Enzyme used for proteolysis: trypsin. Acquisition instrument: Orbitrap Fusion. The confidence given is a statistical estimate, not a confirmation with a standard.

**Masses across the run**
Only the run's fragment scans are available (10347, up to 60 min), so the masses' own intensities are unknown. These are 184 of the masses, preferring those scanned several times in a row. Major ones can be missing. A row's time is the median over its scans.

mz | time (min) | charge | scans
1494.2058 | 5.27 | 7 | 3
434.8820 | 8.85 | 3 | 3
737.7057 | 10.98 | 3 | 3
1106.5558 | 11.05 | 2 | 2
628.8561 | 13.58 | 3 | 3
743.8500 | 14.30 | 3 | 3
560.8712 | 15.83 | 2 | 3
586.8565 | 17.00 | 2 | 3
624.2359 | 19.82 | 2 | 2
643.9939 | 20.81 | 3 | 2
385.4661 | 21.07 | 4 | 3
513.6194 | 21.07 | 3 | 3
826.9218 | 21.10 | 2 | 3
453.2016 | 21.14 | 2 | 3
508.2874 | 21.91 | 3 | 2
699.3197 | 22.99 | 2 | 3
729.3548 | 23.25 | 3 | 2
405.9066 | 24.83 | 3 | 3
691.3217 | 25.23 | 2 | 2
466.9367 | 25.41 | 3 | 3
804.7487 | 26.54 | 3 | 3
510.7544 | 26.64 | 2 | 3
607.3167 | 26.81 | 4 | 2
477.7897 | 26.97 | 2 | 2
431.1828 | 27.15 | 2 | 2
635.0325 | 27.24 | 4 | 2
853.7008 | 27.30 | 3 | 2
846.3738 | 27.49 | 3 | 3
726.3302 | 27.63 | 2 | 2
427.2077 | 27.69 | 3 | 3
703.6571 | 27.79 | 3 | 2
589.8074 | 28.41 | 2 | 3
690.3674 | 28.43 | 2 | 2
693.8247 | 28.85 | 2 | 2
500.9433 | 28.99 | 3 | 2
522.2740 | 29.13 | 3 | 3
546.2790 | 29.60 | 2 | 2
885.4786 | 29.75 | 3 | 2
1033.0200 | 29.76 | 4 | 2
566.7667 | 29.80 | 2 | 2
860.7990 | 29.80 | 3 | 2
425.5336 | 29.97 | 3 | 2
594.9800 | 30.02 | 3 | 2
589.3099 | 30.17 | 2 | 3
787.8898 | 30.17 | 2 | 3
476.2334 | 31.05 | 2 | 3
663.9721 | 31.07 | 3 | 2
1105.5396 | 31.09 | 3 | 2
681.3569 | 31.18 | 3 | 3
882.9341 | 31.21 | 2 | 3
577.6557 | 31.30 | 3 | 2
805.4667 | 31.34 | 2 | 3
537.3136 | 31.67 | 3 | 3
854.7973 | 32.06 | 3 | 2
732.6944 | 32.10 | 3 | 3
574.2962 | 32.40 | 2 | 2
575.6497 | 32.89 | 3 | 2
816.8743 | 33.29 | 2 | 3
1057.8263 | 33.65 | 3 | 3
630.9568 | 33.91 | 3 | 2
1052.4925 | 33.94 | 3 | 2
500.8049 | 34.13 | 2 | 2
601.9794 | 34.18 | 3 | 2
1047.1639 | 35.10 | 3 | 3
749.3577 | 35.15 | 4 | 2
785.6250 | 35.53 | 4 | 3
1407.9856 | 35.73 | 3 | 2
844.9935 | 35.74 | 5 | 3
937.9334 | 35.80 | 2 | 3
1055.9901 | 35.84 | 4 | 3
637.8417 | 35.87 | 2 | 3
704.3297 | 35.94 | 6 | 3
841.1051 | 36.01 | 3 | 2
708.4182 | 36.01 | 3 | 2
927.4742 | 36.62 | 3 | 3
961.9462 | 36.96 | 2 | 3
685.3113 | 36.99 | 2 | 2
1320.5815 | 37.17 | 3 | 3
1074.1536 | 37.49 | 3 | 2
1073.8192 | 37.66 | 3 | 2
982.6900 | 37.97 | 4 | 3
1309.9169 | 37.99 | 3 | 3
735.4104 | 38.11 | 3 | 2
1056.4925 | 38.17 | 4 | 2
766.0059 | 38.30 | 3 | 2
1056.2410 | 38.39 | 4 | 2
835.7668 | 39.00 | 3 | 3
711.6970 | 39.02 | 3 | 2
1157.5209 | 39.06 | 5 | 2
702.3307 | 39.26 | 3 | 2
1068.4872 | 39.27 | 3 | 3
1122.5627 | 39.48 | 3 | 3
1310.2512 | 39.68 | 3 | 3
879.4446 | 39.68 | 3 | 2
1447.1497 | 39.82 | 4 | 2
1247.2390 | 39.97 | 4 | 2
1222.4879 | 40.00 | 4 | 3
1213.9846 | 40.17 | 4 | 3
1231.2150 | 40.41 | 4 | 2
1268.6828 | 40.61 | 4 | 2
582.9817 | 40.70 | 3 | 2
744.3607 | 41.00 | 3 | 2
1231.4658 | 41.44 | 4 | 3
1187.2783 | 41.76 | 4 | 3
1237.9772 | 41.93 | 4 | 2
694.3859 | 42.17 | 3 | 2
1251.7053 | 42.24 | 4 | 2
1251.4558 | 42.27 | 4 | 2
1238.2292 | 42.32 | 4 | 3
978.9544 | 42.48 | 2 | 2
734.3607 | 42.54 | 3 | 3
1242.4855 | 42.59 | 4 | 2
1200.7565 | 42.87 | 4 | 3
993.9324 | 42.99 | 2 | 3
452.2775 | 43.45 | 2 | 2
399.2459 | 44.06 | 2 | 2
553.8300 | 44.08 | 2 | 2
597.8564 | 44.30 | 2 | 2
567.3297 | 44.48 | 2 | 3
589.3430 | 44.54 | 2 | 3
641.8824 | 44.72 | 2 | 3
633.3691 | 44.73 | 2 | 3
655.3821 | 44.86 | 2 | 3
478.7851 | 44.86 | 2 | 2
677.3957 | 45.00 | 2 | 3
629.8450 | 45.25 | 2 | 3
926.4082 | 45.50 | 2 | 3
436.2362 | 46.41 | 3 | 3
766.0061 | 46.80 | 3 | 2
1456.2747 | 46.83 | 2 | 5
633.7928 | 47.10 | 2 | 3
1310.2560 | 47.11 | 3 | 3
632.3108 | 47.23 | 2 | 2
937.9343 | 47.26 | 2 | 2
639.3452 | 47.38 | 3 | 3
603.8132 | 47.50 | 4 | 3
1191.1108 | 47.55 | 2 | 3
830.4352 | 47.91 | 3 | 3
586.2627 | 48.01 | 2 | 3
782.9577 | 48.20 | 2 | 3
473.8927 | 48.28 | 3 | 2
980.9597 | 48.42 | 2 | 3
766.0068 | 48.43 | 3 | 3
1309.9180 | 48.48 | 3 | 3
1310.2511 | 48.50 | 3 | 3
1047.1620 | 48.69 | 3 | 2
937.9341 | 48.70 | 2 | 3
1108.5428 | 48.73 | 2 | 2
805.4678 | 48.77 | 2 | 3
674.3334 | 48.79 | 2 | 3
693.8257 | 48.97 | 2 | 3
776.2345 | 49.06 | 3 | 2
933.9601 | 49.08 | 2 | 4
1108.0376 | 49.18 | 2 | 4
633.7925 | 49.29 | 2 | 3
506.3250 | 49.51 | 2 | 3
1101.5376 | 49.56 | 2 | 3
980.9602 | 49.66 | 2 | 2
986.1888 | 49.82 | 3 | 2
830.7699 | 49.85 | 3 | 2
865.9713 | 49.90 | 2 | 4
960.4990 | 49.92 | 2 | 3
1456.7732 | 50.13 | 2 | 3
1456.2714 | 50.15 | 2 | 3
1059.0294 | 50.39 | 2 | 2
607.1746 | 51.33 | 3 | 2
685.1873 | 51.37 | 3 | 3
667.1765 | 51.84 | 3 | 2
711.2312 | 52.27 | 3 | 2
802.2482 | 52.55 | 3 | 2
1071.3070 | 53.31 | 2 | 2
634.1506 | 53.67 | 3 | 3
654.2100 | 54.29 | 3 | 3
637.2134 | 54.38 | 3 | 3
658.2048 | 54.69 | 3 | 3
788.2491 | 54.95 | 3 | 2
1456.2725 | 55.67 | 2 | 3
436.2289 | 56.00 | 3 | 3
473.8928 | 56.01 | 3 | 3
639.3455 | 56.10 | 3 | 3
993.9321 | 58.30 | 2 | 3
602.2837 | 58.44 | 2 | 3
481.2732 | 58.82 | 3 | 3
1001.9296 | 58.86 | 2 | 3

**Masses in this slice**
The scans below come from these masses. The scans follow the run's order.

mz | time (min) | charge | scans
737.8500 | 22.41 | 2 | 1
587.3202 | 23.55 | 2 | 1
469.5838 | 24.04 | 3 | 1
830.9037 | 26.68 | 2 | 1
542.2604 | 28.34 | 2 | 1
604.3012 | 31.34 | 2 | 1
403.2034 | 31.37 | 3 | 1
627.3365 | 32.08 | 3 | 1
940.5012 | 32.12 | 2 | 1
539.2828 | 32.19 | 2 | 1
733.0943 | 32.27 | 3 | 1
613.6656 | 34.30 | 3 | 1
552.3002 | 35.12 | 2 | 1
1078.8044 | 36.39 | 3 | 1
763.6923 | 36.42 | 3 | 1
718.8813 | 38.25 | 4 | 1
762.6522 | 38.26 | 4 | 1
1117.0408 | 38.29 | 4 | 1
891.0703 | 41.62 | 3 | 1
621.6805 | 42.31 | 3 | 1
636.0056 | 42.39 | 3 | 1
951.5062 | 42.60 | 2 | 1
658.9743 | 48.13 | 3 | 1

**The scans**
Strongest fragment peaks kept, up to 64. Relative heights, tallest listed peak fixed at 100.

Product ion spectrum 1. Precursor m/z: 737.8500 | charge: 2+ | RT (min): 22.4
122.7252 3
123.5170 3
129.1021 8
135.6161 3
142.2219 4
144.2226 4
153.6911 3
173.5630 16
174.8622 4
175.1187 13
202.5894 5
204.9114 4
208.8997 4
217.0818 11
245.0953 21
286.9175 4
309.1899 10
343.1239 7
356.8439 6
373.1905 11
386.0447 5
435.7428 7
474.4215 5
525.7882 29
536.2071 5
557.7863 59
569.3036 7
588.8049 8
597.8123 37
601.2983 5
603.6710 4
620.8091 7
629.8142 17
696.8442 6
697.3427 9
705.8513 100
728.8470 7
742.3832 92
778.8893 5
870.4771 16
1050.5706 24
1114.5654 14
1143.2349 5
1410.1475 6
Interpretation: TDGSPM[+15.9949]KPNQVER - 0.99
Marked peaks: 175.1187 = y1, 217.0818 = b2, 245.0953 = int. PM[+15.9949], 343.1239 = b4-H2O, 373.1905 = int. PM[+15.9949]K, 435.7428 = y7²⁺, 525.7882 = y9-CH4SO²⁺, 557.7863 = y9²⁺, 569.3036 = y10-CH4SO²⁺, 597.8123 = y11-CH4SO²⁺, 601.2983 = y10²⁺, 620.8091 = y11-H2O²⁺, 629.8142 = y11²⁺, 705.8513 = parent-CH4SO²⁺, 728.8470 = parent-H2O²⁺, 742.3832 = y6, 870.4771 = y7, 1050.5706 = y9-CH4SO, 1114.5654 = y9

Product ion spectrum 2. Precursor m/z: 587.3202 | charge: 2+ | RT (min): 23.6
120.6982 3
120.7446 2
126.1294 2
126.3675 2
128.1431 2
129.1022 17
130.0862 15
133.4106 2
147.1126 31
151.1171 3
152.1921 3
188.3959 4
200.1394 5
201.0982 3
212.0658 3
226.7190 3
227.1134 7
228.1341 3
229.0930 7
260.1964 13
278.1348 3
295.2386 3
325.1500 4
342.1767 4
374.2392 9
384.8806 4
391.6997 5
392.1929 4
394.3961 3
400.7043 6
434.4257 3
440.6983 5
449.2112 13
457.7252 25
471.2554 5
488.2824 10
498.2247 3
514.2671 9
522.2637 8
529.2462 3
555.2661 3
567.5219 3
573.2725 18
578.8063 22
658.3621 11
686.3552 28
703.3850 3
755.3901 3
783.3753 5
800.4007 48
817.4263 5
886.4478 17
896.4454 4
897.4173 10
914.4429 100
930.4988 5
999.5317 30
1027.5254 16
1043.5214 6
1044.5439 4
Interpretation: SRNNTLNNIK - 0.99
Marked peaks: 129.1022 = y1-H2O, 130.0862 = y1-NH3, 147.1126 = y1, 200.1394 = int. LN-CO, 201.0982 = int. NN-CO, 227.1134 = b2-NH3, 228.1341 = int. LN, 229.0930 = int. NN, 260.1964 = y2, 278.1348 = b5-H2O²⁺, 342.1767 = int. LNN, 374.2392 = y3, 391.6997 = b7-H2O²⁺, 392.1929 = b7-NH3²⁺, 400.7043 = b7²⁺, 449.2112 = b8-NH3²⁺, 457.7252 = b8²⁺, 471.2554 = y4-NH3, 488.2824 = y4, 514.2671 = b9²⁺, 555.2661 = b5-H2O, 573.2725 = b5, 578.8063 = parent-NH3²⁺, 658.3621 = a6, 686.3552 = b6, 783.3753 = b7-NH3, 800.4007 = b7, 886.4478 = a8, 897.4173 = b8-NH3, 914.4429 = b8, 930.4988 = y8, 999.5317 = a9, 1027.5254 = b9

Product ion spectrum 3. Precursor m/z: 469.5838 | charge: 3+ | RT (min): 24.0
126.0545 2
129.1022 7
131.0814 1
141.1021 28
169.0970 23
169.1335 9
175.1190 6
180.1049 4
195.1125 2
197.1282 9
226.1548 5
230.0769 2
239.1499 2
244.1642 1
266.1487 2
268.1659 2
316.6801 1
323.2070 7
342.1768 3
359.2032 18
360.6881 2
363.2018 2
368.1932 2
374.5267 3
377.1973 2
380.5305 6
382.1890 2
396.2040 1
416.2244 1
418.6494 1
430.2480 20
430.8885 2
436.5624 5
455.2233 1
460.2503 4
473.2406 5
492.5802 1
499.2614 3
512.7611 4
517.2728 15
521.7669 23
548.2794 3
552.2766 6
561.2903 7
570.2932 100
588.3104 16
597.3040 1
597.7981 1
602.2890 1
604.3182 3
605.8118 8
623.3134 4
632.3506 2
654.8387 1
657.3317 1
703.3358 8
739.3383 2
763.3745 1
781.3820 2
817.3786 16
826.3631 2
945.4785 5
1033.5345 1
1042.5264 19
Interpretation: VPAPPKNDAGTPSR - 0.99
Marked peaks: 141.1021 = int. PA-CO, 169.0970 = int. PA, 169.1335 = a2, 175.1190 = y1, 180.1049 = y3²⁺, 195.1125 = int. PP, 197.1282 = b2, 226.1548 = int. PK, 230.0769 = int. ND, 266.1487 = int. PAP, 268.1659 = b3, 323.2070 = int. PPK, 342.1768 = y3-NH3, 359.2032 = y3, 363.2018 = int. PAPP, 380.5305 = y11³⁺, 436.5624 = y13³⁺, 455.2233 = int. PKND, 460.2503 = y4, 473.2406 = y9²⁺, 499.2614 = y5-H2O, 512.7611 = y10-H2O²⁺, 517.2728 = y5, 521.7669 = y10²⁺, 552.2766 = int. PPKND, 561.2903 = y11-H2O²⁺, 570.2932 = y11²⁺, 588.3104 = y6, 597.3040 = y12-NH3²⁺, 605.8118 = y12²⁺, 623.3134 = int. PPKNDA, 703.3358 = y7, 817.3786 = y8, 945.4785 = y9, 1042.5264 = y10

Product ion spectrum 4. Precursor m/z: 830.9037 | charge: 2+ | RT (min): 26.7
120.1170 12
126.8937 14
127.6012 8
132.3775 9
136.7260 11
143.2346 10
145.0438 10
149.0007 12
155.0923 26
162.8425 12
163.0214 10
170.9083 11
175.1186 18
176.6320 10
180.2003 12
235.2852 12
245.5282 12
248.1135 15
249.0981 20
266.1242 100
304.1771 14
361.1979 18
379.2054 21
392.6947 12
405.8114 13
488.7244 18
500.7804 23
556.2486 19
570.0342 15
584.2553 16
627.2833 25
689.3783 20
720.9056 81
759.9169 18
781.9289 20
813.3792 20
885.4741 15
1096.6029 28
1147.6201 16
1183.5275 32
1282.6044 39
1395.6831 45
Interpretation: HQLVEADIQAHEDR - 0.90
Marked peaks: 175.1186 = y1, 248.1135 = b2-H2O, 249.0981 = b2-NH3, 266.1242 = b2, 361.1979 = b3-H2O, 379.2054 = b3, 556.2486 = y4, 627.2833 = y5, 1183.5275 = y10, 1282.6044 = y11, 1395.6831 = y12

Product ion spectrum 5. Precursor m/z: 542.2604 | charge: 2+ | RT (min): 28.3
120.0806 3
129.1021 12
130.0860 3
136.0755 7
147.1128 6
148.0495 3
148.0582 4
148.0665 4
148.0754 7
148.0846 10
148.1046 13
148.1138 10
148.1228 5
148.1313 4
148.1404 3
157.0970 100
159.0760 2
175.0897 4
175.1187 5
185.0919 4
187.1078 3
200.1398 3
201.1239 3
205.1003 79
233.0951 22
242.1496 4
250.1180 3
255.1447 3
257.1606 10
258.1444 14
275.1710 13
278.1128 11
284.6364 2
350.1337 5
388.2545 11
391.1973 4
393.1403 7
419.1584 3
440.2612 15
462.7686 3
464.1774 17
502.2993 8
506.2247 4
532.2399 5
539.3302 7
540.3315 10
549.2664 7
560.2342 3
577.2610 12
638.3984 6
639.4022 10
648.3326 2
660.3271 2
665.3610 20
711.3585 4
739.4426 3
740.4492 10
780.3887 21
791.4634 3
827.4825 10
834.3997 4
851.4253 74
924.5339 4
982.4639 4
Interpretation: TMADYNIQK - 0.99
Marked peaks: 129.1021 = y1-H2O, 130.0860 = y1-NH3, 136.0755 = imm. Y, 147.1128 = y1, 205.1003 = a2, 233.0951 = b2, 242.1496 = int. IQ, 250.1180 = int. YN-CO, 257.1606 = y2-H2O, 258.1444 = y2-NH3, 275.1710 = y2, 278.1128 = int. YN, 350.1337 = int. ADY, 388.2545 = y3, 391.1973 = int. YNI, 393.1403 = int. DYN, 419.1584 = b4, 464.1774 = int. ADYN, 502.2993 = y4, 506.2247 = int. DYNI, 648.3326 = y5-NH3, 665.3610 = y5, 780.3887 = y6, 834.3997 = y7-NH3, 851.4253 = y7, 982.4639 = y8

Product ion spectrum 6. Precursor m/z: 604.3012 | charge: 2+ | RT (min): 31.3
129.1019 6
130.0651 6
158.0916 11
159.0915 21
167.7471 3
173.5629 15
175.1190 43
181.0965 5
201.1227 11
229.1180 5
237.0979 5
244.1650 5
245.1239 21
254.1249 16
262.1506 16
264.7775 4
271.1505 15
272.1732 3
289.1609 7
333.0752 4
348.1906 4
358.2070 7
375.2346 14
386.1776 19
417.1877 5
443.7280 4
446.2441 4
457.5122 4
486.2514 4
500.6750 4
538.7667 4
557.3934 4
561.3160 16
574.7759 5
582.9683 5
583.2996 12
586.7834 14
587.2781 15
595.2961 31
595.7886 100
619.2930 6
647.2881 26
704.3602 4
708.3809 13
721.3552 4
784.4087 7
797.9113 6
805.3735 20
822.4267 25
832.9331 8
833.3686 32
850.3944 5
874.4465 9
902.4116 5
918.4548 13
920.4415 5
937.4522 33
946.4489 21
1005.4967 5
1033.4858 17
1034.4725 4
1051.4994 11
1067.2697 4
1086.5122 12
Interpretation: NRDNFWLSR - 0.99
Marked peaks: 158.0916 = y1-NH3, 159.0915 = imm. W, 175.1190 = y1, 201.1227 = int. LS, 245.1239 = y2-NH3, 254.1249 = b2-NH3, 262.1506 = y2, 271.1505 = b2, 358.2070 = y3-NH3, 375.2346 = y3, 386.1776 = b3, 417.1877 = b6²⁺, 538.7667 = y8-NH3²⁺, 561.3160 = y4, 595.2961 = parent-H2O²⁺, 595.7886 = parent-NH3²⁺, 619.2930 = a5, 647.2881 = b5, 708.3809 = y5, 805.3735 = a6, 822.4267 = y6, 833.3686 = b6, 918.4548 = a7, 937.4522 = y7, 946.4489 = b7, 1033.4858 = b8

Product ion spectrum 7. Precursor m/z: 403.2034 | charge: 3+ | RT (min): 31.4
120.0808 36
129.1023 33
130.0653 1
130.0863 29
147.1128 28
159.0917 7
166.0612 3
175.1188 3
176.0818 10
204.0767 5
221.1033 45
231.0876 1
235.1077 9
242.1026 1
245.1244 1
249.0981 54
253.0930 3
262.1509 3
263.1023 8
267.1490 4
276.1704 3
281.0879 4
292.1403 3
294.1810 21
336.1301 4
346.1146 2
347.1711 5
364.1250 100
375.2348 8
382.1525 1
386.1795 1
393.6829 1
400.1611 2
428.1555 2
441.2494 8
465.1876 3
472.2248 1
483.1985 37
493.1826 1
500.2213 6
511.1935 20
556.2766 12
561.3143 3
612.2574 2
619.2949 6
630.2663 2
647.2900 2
Same neutral mass as scan 6, in a different charge state and at about the same time. The peaks in common include scan 6's b3, b5, y1, y2, y3 and y4.
Interpretation: NRDNFWLSR - 0.99
Marked peaks: 120.0808 = imm. F, 159.0917 = imm. W, 175.1188 = y1, 242.1026 = b4-NH3²⁺, 245.1244 = y2-NH3, 262.1509 = y2, 375.2348 = y3, 386.1795 = b3, 472.2248 = a4, 483.1985 = b4-NH3, 500.2213 = b4, 561.3143 = y4, 619.2949 = a5, 630.2663 = b5-NH3, 647.2900 = b5

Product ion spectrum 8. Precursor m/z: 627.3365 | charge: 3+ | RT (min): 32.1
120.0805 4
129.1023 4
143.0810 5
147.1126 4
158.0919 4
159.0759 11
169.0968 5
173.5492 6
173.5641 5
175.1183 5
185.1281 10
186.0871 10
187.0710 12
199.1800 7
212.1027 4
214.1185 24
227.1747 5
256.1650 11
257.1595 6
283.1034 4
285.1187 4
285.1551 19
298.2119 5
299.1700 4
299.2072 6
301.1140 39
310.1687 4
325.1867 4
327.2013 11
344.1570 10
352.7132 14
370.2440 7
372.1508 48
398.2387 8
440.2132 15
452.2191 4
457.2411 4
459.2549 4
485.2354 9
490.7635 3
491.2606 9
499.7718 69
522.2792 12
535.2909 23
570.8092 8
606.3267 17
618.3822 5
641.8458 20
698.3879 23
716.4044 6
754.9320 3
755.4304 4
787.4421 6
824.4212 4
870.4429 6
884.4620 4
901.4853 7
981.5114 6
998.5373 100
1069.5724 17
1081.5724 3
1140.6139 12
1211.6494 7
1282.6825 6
Interpretation: DANAIIAAAAPNATRPNTK - 0.99
Marked peaks: 129.1023 = y1-H2O, 143.0810 = int. AA, 147.1126 = y1, 158.0919 = int. AN-CO, 159.0759 = a2, 169.0968 = int. AP, 185.1281 = int. AI, 186.0871 = int. AN, 187.0710 = b2, 199.1800 = int. II-CO, 212.1027 = int. PN, 214.1185 = int. AAA, 227.1747 = int. II, 256.1650 = int. IAA, 283.1034 = b3-H2O, 285.1551 = int. AAAA, 298.2119 = int. AII, 299.1700 = int. NAI, 301.1140 = b3, 327.2013 = int. IAAA, 344.1570 = a4, 372.1508 = b4, 457.2411 = a5, 459.2549 = y4, 485.2354 = b5, 490.7635 = y9-H2O²⁺, 491.2606 = y9-NH3²⁺, 499.7718 = y9²⁺, 535.2909 = y10²⁺, 570.8092 = y11²⁺, 606.3267 = y12²⁺, 641.8458 = y13²⁺, 698.3879 = y14²⁺, 716.4044 = y6, 754.9320 = y15²⁺, 755.4304 = y15²⁺ iso1, 787.4421 = y7, 884.4620 = y8-NH3, 901.4853 = y8, 981.5114 = y9-NH3, 998.5373 = y9, 1069.5724 = y10, 1140.6139 = y11, 1211.6494 = y12, 1282.6825 = y13

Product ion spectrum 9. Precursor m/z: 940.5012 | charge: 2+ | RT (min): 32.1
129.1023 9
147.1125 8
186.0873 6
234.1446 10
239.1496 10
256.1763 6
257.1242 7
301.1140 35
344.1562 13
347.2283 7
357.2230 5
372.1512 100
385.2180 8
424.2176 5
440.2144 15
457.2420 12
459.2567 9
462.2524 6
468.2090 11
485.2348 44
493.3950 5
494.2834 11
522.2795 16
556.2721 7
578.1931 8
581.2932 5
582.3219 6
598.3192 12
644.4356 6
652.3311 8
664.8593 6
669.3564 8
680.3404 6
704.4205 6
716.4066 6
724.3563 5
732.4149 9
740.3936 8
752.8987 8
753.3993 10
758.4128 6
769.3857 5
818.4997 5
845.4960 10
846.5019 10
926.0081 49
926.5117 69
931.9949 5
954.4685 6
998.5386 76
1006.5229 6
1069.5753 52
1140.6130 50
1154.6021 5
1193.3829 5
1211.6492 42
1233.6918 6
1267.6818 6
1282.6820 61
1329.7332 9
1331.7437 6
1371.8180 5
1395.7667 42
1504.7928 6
The same neutral mass as scan 8, at another charge and at about the same time. Recurring here: scan 8's y1, y4, y6, y9, y10, y11, y12 and y13.
Interpretation: DANAIIAAAAPNATRPNTK - 0.99
Marked peaks: 129.1023 = y1-H2O, 147.1125 = y1, 186.0873 = int. AN, 257.1242 = int. ANA, 301.1140 = b3, 344.1562 = a4, 372.1512 = b4, 457.2420 = a5, 459.2567 = y4, 468.2090 = b5-NH3, 485.2348 = b5, 581.2932 = b6-NH3, 598.3192 = b6, 652.3311 = b7-NH3, 669.3564 = b7, 716.4066 = y6, 740.3936 = b8, 931.9949 = parent-NH3²⁺, 998.5386 = y9, 1069.5753 = y10, 1140.6130 = y11, 1211.6492 = y12, 1282.6820 = y13, 1395.7667 = y14

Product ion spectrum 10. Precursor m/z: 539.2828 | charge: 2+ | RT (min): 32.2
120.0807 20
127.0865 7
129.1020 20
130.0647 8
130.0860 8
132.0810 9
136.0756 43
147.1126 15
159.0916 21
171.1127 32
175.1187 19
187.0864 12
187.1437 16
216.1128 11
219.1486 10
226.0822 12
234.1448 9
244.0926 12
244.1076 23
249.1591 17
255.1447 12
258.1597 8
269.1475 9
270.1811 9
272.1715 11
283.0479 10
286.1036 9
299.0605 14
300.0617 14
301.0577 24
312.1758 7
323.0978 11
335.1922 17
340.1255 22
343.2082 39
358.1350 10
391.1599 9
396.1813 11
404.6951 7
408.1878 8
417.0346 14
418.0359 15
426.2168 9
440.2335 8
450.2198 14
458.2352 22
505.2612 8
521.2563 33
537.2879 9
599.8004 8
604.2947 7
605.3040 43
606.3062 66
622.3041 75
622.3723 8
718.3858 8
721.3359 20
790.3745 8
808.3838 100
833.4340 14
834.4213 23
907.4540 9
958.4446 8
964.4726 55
Interpretation: IGVWTADTSK - 0.99
Marked peaks: 129.1020 = y1-H2O, 130.0860 = y1-NH3, 147.1126 = y1, 159.0916 = imm. W, 171.1127 = b2, 234.1448 = y2, 270.1811 = b3, 335.1922 = y3, 396.1813 = y7-NH3²⁺, 404.6951 = y7²⁺, 450.2198 = y4, 521.2563 = y5, 604.2947 = y6-H2O, 622.3041 = y6, 790.3745 = y7-H2O, 808.3838 = y7, 907.4540 = y8, 964.4726 = y9

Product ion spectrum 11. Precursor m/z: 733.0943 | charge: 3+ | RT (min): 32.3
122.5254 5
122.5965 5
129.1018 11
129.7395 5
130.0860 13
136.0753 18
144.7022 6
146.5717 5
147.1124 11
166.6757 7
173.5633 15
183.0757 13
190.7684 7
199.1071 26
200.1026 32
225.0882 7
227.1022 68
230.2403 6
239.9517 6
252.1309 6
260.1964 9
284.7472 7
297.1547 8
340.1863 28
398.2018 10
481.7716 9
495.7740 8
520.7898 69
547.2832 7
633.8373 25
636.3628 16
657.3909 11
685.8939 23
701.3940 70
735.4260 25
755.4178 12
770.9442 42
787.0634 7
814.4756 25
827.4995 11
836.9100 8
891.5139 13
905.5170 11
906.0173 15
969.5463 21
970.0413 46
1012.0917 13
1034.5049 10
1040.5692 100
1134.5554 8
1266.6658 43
Interpretation: RRPHQPAFPALVVAPTAQIK - 0.90
Marked peaks: 129.1018 = y1-H2O, 130.0860 = y1-NH3, 147.1124 = y1, 260.1964 = y2, 297.1547 = int. QPA, 398.2018 = int. PTAQ, 495.7740 = b8²⁺, 636.3628 = b11²⁺, 657.3909 = y6, 685.8939 = b12²⁺, 735.4260 = b13²⁺, 755.4178 = b6-NH3, 770.9442 = b14²⁺, 827.4995 = y8, 905.5170 = b17²⁺, 906.0173 = b17²⁺ iso1, 969.5463 = b18²⁺, 970.0413 = b18²⁺ iso1, 1012.0917 = y19-H2O²⁺

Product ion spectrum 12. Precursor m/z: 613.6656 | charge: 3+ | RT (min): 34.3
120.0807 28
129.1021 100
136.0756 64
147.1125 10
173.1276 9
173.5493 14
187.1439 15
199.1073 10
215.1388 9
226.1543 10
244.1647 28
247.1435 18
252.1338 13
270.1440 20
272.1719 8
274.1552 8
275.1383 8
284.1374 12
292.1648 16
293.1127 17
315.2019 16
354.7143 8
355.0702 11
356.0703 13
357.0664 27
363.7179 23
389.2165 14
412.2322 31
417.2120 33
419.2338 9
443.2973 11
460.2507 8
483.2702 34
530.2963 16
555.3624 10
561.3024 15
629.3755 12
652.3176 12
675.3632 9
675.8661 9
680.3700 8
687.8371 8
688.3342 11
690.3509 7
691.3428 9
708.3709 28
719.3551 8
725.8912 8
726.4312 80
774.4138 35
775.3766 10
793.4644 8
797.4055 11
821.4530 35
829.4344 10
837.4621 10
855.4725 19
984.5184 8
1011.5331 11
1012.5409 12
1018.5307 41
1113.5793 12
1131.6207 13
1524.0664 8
Interpretation: KYPTAFIYEPWKAPK - 0.99
Marked peaks: 120.0807 = imm. F, 129.1021 = y1-H2O, 136.0756 = imm. Y, 147.1125 = y1, 199.1073 = int. PT, 226.1543 = y2-H2O, 244.1647 = y2, 252.1338 = int. PTA-H2O, 270.1440 = int. PTA, 274.1552 = b2-H2O, 275.1383 = b2-NH3, 284.1374 = int. PW, 292.1648 = b2, 293.1127 = int. YE, 315.2019 = y3, 363.7179 = y6²⁺, 389.2165 = b3, 412.2322 = int. PWK, 417.2120 = int. PTAF, 419.2338 = y7-H2O²⁺, 443.2973 = y4, 483.2702 = int. PWKA, 530.2963 = int. PTAFI, 561.3024 = b5, 629.3755 = y5, 675.3632 = y11²⁺, 675.8661 = y11²⁺ iso1, 691.3428 = b6-NH3, 708.3709 = b6, 725.8912 = y12²⁺, 726.4312 = y6, 774.4138 = y13²⁺, 793.4644 = a7, 821.4530 = b7, 837.4621 = y7-H2O, 855.4725 = y7, 984.5184 = b8, 1018.5307 = y8, 1131.6207 = y9

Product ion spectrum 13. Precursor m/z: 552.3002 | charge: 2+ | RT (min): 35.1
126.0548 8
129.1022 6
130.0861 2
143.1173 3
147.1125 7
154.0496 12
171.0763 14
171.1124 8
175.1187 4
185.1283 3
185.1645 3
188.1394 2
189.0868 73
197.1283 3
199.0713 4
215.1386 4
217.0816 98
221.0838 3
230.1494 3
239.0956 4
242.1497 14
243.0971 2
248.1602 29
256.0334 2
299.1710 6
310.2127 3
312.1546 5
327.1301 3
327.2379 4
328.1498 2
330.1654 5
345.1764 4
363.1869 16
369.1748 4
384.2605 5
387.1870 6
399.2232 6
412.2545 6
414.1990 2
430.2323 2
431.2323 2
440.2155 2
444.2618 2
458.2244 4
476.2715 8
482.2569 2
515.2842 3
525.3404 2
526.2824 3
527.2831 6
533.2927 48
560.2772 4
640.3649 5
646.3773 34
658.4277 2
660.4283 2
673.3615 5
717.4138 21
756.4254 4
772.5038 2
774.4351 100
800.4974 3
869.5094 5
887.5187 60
Interpretation: SELGALGLDTK - 0.99
Marked peaks: 129.1022 = y1-H2O, 130.0861 = y1-NH3, 143.1173 = int. LG-CO, 147.1125 = y1, 171.1124 = int. LG, 185.1283 = int. AL, 189.0868 = a2, 199.0713 = b2-H2O, 217.0816 = b2, 230.1494 = y2-H2O, 242.1497 = int. LGA, 248.1602 = y2, 299.1710 = int. GALG, 312.1546 = b3-H2O, 330.1654 = b3, 345.1764 = y3-H2O, 363.1869 = y3, 369.1748 = b4-H2O, 387.1870 = b4, 399.2232 = int. LGLD, 430.2323 = a5, 440.2155 = b5-H2O, 444.2618 = y9²⁺, 458.2244 = b5, 476.2715 = y4, 515.2842 = y5-H2O, 533.2927 = y5, 646.3773 = y6, 717.4138 = y7, 756.4254 = y8-H2O, 774.4351 = y8, 869.5094 = y9-H2O, 887.5187 = y9

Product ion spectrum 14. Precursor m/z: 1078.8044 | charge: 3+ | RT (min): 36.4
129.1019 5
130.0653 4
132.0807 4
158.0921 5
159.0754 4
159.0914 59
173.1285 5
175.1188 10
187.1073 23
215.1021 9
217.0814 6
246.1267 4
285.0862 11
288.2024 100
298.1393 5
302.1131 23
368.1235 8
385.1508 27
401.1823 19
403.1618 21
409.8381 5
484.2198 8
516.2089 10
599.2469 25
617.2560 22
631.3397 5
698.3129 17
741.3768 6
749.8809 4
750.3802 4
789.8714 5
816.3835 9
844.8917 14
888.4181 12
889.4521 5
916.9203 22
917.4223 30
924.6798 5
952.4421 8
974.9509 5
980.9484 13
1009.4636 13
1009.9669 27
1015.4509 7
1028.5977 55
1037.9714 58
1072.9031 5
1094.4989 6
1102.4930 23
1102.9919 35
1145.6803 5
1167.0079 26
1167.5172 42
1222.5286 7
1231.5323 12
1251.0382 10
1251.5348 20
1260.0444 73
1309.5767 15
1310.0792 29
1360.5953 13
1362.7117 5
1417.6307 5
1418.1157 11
Interpretation: DVWDTVGEEEGGGAGSGGGSEEGARGAEVEDLR - 0.99
Marked peaks: 158.0921 = y1-NH3, 159.0914 = imm. W, 175.1188 = y1, 187.1073 = a2, 215.1021 = b2, 217.0814 = int. DT, 288.2024 = y2, 302.1131 = int. WD, 385.1508 = int. WDT-H2O, 401.1823 = b3, 403.1618 = int. WDT, 516.2089 = b4, 599.2469 = b5-H2O, 617.2560 = b5, 631.3397 = y5, 698.3129 = b6-H2O, 816.3835 = y16²⁺, 844.8917 = y17²⁺, 888.4181 = y18²⁺, 916.9203 = y19²⁺, 917.4223 = y19²⁺ iso1, 952.4421 = y20²⁺, 980.9484 = y21²⁺, 1009.4636 = y22²⁺, 1009.9669 = y22²⁺ iso1, 1037.9714 = y23²⁺, 1102.4930 = y24²⁺, 1102.9919 = y24²⁺ iso1, 1167.0079 = y25²⁺, 1167.5172 = y25²⁺ iso1, 1222.5286 = y26-H2O²⁺, 1231.5323 = y26²⁺, 1251.0382 = y27-H2O²⁺, 1251.5348 = y27-NH3²⁺, 1260.0444 = y27²⁺, 1309.5767 = y28²⁺, 1310.0792 = y28²⁺ iso1, 1417.6307 = y30²⁺

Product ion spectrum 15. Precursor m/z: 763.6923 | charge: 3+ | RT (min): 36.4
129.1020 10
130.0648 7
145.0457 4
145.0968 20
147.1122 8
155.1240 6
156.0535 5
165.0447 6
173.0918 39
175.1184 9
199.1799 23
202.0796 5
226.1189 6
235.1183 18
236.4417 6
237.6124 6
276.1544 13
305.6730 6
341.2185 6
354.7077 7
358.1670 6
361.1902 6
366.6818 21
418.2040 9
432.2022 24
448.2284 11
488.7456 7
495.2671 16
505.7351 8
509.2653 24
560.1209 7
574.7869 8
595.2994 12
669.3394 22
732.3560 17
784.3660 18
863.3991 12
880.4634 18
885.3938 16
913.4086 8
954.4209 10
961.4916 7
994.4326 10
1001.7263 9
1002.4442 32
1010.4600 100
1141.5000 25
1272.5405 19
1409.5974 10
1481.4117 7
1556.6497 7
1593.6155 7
Interpretation: TALPHNVFHMMPEDVTYMR - 0.99
Marked peaks: 145.0968 = a2, 173.0918 = b2, 175.1184 = y1, 235.1183 = int. PH, 448.2284 = int. PHNV, 505.7351 = y8²⁺, 509.2653 = b9²⁺, 574.7869 = b10²⁺, 595.2994 = int. PHNVF, 669.3394 = y5, 732.3560 = int. PHNVFH, 784.3660 = y6, 880.4634 = b8, 885.3938 = y14²⁺, 913.4086 = y7, 1002.4442 = y16²⁺, 1010.4600 = y8, 1141.5000 = y9, 1272.5405 = y10, 1409.5974 = y11

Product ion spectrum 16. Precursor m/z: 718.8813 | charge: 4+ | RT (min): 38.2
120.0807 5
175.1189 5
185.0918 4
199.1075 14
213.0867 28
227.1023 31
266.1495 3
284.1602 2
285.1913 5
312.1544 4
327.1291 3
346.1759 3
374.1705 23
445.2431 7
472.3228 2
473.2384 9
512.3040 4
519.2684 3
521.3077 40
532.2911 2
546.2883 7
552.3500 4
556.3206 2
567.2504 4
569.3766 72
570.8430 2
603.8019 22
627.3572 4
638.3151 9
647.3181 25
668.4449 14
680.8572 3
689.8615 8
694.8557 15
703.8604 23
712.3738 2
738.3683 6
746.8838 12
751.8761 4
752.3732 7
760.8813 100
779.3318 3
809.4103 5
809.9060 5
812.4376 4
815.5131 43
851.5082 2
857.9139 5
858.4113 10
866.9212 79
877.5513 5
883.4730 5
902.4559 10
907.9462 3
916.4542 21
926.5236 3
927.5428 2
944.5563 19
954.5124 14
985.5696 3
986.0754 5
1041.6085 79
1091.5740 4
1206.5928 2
Interpretation: TGR[+14.0157]GGLAGGAAAHDSLNPDVPEFVPLALR - 0.80; something unlisted - 0.20
Marked peaks: 120.0807 = imm. F, 175.1189 = y1, 185.0918 = int. PD-CO, 199.1075 = int. PE-CO, 213.0867 = int. PD, 227.1023 = int. PE, 285.1913 = y5²⁺, 312.1544 = int. PDV, 327.1291 = int. NPD, 374.1705 = int. PEF, 472.3228 = y4, 473.2384 = int. VPEF, 512.3040 = y9-H2O²⁺, 521.3077 = y9²⁺, 546.2883 = b13²⁺, 552.3500 = y5-NH3, 556.3206 = b6, 569.3766 = y5, 570.8430 = y10²⁺, 603.8019 = b14²⁺, 627.3572 = b7, 638.3151 = b15-H2O²⁺, 647.3181 = b15²⁺, 668.4449 = y6, 694.8557 = b16-H2O²⁺, 703.8604 = b16²⁺, 751.8761 = b17-H2O²⁺, 752.3732 = b17-NH3²⁺, 760.8813 = b17²⁺, 809.4103 = b18²⁺, 809.9060 = b18²⁺ iso1, 812.4376 = b10, 815.5131 = y7, 857.9139 = b19-H2O²⁺, 858.4113 = b19-NH3²⁺, 866.9212 = b19²⁺, 883.4730 = b11, 907.9462 = b20-NH3²⁺, 916.4542 = b20²⁺, 944.5563 = y8, 954.5124 = b12, 1041.6085 = y9, 1091.5740 = b13, 1206.5928 = b14

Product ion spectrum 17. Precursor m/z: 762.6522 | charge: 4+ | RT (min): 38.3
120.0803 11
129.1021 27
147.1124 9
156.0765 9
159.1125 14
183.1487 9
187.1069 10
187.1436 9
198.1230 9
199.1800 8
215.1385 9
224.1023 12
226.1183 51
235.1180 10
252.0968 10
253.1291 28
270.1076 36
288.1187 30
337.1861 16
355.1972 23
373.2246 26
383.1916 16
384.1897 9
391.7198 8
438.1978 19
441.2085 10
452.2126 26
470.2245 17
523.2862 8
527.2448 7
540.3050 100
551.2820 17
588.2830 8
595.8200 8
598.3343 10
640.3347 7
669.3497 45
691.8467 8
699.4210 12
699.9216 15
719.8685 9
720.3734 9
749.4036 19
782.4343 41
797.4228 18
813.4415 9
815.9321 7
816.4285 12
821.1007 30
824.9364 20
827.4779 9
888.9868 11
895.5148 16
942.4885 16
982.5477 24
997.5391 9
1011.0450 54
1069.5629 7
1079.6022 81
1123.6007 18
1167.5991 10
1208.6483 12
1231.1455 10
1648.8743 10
Interpretation: unassigned

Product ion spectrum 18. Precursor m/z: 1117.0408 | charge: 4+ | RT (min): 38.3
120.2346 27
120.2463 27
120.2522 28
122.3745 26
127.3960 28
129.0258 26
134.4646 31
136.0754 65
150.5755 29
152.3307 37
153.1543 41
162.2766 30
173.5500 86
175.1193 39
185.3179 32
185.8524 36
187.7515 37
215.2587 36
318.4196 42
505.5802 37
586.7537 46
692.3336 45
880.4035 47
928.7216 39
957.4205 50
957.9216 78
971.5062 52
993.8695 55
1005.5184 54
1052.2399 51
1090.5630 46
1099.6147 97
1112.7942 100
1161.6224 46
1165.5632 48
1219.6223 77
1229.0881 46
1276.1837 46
Interpretation: no peptide assigned

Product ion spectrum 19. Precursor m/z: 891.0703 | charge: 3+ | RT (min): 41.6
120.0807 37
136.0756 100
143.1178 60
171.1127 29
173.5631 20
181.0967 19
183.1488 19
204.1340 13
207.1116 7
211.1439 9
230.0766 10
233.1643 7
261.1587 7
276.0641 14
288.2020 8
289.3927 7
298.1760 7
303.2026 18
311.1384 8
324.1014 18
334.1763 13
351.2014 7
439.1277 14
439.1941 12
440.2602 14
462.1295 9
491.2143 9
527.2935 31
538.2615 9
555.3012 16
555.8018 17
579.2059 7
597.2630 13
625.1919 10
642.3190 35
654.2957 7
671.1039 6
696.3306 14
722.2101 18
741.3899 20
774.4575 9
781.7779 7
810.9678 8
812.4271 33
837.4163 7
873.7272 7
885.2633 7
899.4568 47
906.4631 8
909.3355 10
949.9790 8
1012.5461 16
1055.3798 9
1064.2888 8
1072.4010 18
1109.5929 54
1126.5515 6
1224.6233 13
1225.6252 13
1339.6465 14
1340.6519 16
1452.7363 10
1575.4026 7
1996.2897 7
Interpretation: AVYC[+57.0215]DADNYFLDDPLSAVDSHVGK - 0.99
Marked peaks: 120.0807 = imm. F, 136.0756 = imm. Y, 143.1178 = a2, 171.1127 = b2, 183.1488 = int. PL-CO, 204.1340 = y2, 211.1439 = int. PL, 230.0766 = int. DN, 233.1643 = int. FL-CO, 261.1587 = int. FL, 276.0641 = int. C[+57.0215]D, 298.1760 = int. PLS, 303.2026 = y3, 311.1384 = int. YF, 324.1014 = int. YC[+57.0215], 334.1763 = b3, 439.1277 = int. YC[+57.0215]D, 439.1941 = int. VDSH, 440.2602 = y4, 462.1295 = int. C[+57.0215]DAD, 491.2143 = int. FLDD, 527.2935 = y5, 538.2615 = int. NYFL, 555.3012 = y11²⁺, 555.8018 = y11²⁺ iso1, 642.3190 = y6, 741.3899 = y7, 812.4271 = y8, 899.4568 = y9, 909.3355 = b8, 1012.5461 = y10, 1055.3798 = b9-NH3, 1072.4010 = b9, 1109.5929 = y11, 1224.6233 = y12, 1225.6252 = y12 iso1, 1339.6465 = y13, 1340.6519 = y13 iso1, 1452.7363 = y14

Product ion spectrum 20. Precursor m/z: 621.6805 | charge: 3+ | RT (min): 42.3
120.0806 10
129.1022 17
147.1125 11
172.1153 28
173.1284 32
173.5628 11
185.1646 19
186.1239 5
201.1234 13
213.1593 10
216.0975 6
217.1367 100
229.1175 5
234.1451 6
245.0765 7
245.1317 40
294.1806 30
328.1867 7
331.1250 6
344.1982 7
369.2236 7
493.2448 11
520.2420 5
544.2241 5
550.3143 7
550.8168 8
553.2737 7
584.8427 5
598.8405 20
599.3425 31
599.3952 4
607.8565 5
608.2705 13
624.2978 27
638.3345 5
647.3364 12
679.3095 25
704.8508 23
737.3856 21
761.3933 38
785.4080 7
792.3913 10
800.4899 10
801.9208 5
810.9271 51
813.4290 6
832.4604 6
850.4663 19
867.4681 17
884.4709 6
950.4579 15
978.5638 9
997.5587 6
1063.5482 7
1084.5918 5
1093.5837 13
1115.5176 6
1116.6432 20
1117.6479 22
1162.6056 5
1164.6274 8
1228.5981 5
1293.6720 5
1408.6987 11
Interpretation: SLTTLGKVISALADMQSK - 0.99
Marked peaks: 129.1022 = y1-H2O, 147.1125 = y1, 173.1284 = a2, 201.1234 = b2, 234.1451 = y2, 344.1982 = y3-H2O, 493.2448 = y4, 608.2705 = y5, 679.3095 = y6, 792.3913 = y7, 800.4899 = b8, 950.4579 = y9, 1063.5482 = y10, 1162.6056 = y11
Probable co-eluting peptide: MLVLDEADKLLSQDFK, charge 3, m/z 622.33; its peaks: 245.1317 = b2, 294.1806 = y2, 624.2978 = y5, 737.3856 = y6, 850.4663 = y7, 978.5638 = y8, 1093.5837 = y9, 1164.6274 = y10, 1293.6720 = y11, 1408.6987 = y12

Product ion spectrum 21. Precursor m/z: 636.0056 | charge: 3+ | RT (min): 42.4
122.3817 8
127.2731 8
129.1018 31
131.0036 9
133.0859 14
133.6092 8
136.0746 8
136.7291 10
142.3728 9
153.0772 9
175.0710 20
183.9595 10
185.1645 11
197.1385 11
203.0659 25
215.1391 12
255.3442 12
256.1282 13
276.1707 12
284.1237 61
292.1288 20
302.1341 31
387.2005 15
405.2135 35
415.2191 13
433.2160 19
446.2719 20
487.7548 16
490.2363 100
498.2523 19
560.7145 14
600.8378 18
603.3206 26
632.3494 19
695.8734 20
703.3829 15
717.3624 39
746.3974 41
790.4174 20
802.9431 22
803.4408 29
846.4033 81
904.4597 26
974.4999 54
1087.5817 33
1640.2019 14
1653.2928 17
Interpretation: DSVLTW[+3.9949]LLKENLGGNSR - 0.90
Marked peaks: 175.0710 = a2, 203.0659 = b2, 215.1391 = int. LT, 284.1237 = b3-H2O, 292.1288 = int. TW[+3.9949], 302.1341 = b3, 387.2005 = int. LTW[+3.9949]-H2O, 405.2135 = int. LTW[+3.9949], 415.2191 = b4, 433.2160 = y4, 487.7548 = y9²⁺, 490.2363 = y5, 498.2523 = b5-H2O, 600.8378 = y11²⁺, 603.3206 = y6, 695.8734 = y12²⁺, 717.3624 = y7, 746.3974 = y13²⁺, 802.9431 = y14²⁺, 803.4408 = y14²⁺ iso1, 846.4033 = y8, 974.4999 = y9, 1087.5817 = y10

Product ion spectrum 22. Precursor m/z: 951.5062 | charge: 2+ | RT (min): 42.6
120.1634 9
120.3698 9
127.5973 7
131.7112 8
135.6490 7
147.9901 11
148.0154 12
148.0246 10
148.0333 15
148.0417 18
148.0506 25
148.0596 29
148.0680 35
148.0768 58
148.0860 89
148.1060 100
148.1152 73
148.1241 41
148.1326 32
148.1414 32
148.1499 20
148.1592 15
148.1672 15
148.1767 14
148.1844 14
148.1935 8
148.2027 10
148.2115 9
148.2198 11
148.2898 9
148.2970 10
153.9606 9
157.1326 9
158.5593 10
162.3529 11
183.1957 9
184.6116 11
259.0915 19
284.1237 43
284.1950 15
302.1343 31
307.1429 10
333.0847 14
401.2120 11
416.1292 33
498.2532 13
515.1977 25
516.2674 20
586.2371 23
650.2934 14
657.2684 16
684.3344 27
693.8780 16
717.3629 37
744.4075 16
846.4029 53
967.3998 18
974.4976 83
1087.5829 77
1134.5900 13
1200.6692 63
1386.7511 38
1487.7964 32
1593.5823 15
Against scan 21, the neutral mass is about 4.00 Da lighter. The peaks in common include scan 21's b3, y7, y8, y9 and y10. Moved by the same mass, divided by the ion's charge: that scan's y12²⁺ to 693.8780, y13²⁺ to 744.4075.
Interpretation: DSVLTWLLKENLGGNSR - 0.99
Marked peaks: 284.1237 = b3-H2O, 302.1343 = b3, 498.2532 = b5-H2O, 516.2674 = b5, 684.3344 = b6-H2O, 693.8780 = y12²⁺, 717.3629 = y7, 744.4075 = y13²⁺, 846.4029 = y8, 974.4976 = y9, 1087.5829 = y10, 1200.6692 = y11, 1386.7511 = y12, 1487.7964 = y13

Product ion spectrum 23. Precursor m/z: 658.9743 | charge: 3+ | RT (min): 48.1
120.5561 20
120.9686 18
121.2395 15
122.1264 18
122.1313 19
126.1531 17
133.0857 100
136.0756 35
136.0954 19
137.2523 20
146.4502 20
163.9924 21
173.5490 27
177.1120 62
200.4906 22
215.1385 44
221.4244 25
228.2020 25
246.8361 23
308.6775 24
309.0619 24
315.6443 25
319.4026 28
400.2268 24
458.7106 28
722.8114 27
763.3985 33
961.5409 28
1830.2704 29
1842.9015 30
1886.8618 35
Interpretation: none found

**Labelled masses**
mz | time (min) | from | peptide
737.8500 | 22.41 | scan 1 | TDGSPM[+15.9949]KPNQVER
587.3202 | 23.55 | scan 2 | SRNNTLNNIK
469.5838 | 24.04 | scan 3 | VPAPPKNDAGTPSR
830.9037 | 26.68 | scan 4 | HQLVEADIQAHEDR
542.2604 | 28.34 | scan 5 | TMADYNIQK
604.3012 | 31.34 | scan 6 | NRDNFWLSR
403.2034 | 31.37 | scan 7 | NRDNFWLSR
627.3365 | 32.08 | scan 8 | DANAIIAAAAPNATRPNTK
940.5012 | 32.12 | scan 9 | DANAIIAAAAPNATRPNTK
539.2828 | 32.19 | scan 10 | IGVWTADTSK
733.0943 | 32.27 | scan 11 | RRPHQPAFPALVVAPTAQIK
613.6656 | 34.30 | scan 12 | KYPTAFIYEPWKAPK
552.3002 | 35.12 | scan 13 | SELGALGLDTK
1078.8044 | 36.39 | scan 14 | DVWDTVGEEEGGGAGSGGGSEEGARGAEVEDLR
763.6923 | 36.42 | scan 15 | TALPHNVFHMMPEDVTYMR
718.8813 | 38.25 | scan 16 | TGR[+14.0157]GGLAGGAAAHDSLNPDVPEFVPLALR (uncertain)
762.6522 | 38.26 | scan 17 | not assigned
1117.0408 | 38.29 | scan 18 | not assigned
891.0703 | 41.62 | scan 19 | AVYC[+57.0215]DADNYFLDDPLSAVDSHVGK
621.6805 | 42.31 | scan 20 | SLTTLGKVISALADMQSK
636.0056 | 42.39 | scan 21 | DSVLTW[+3.9949]LLKENLGGNSR
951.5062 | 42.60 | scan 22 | DSVLTWLLKENLGGNSR
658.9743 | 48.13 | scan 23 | not assigned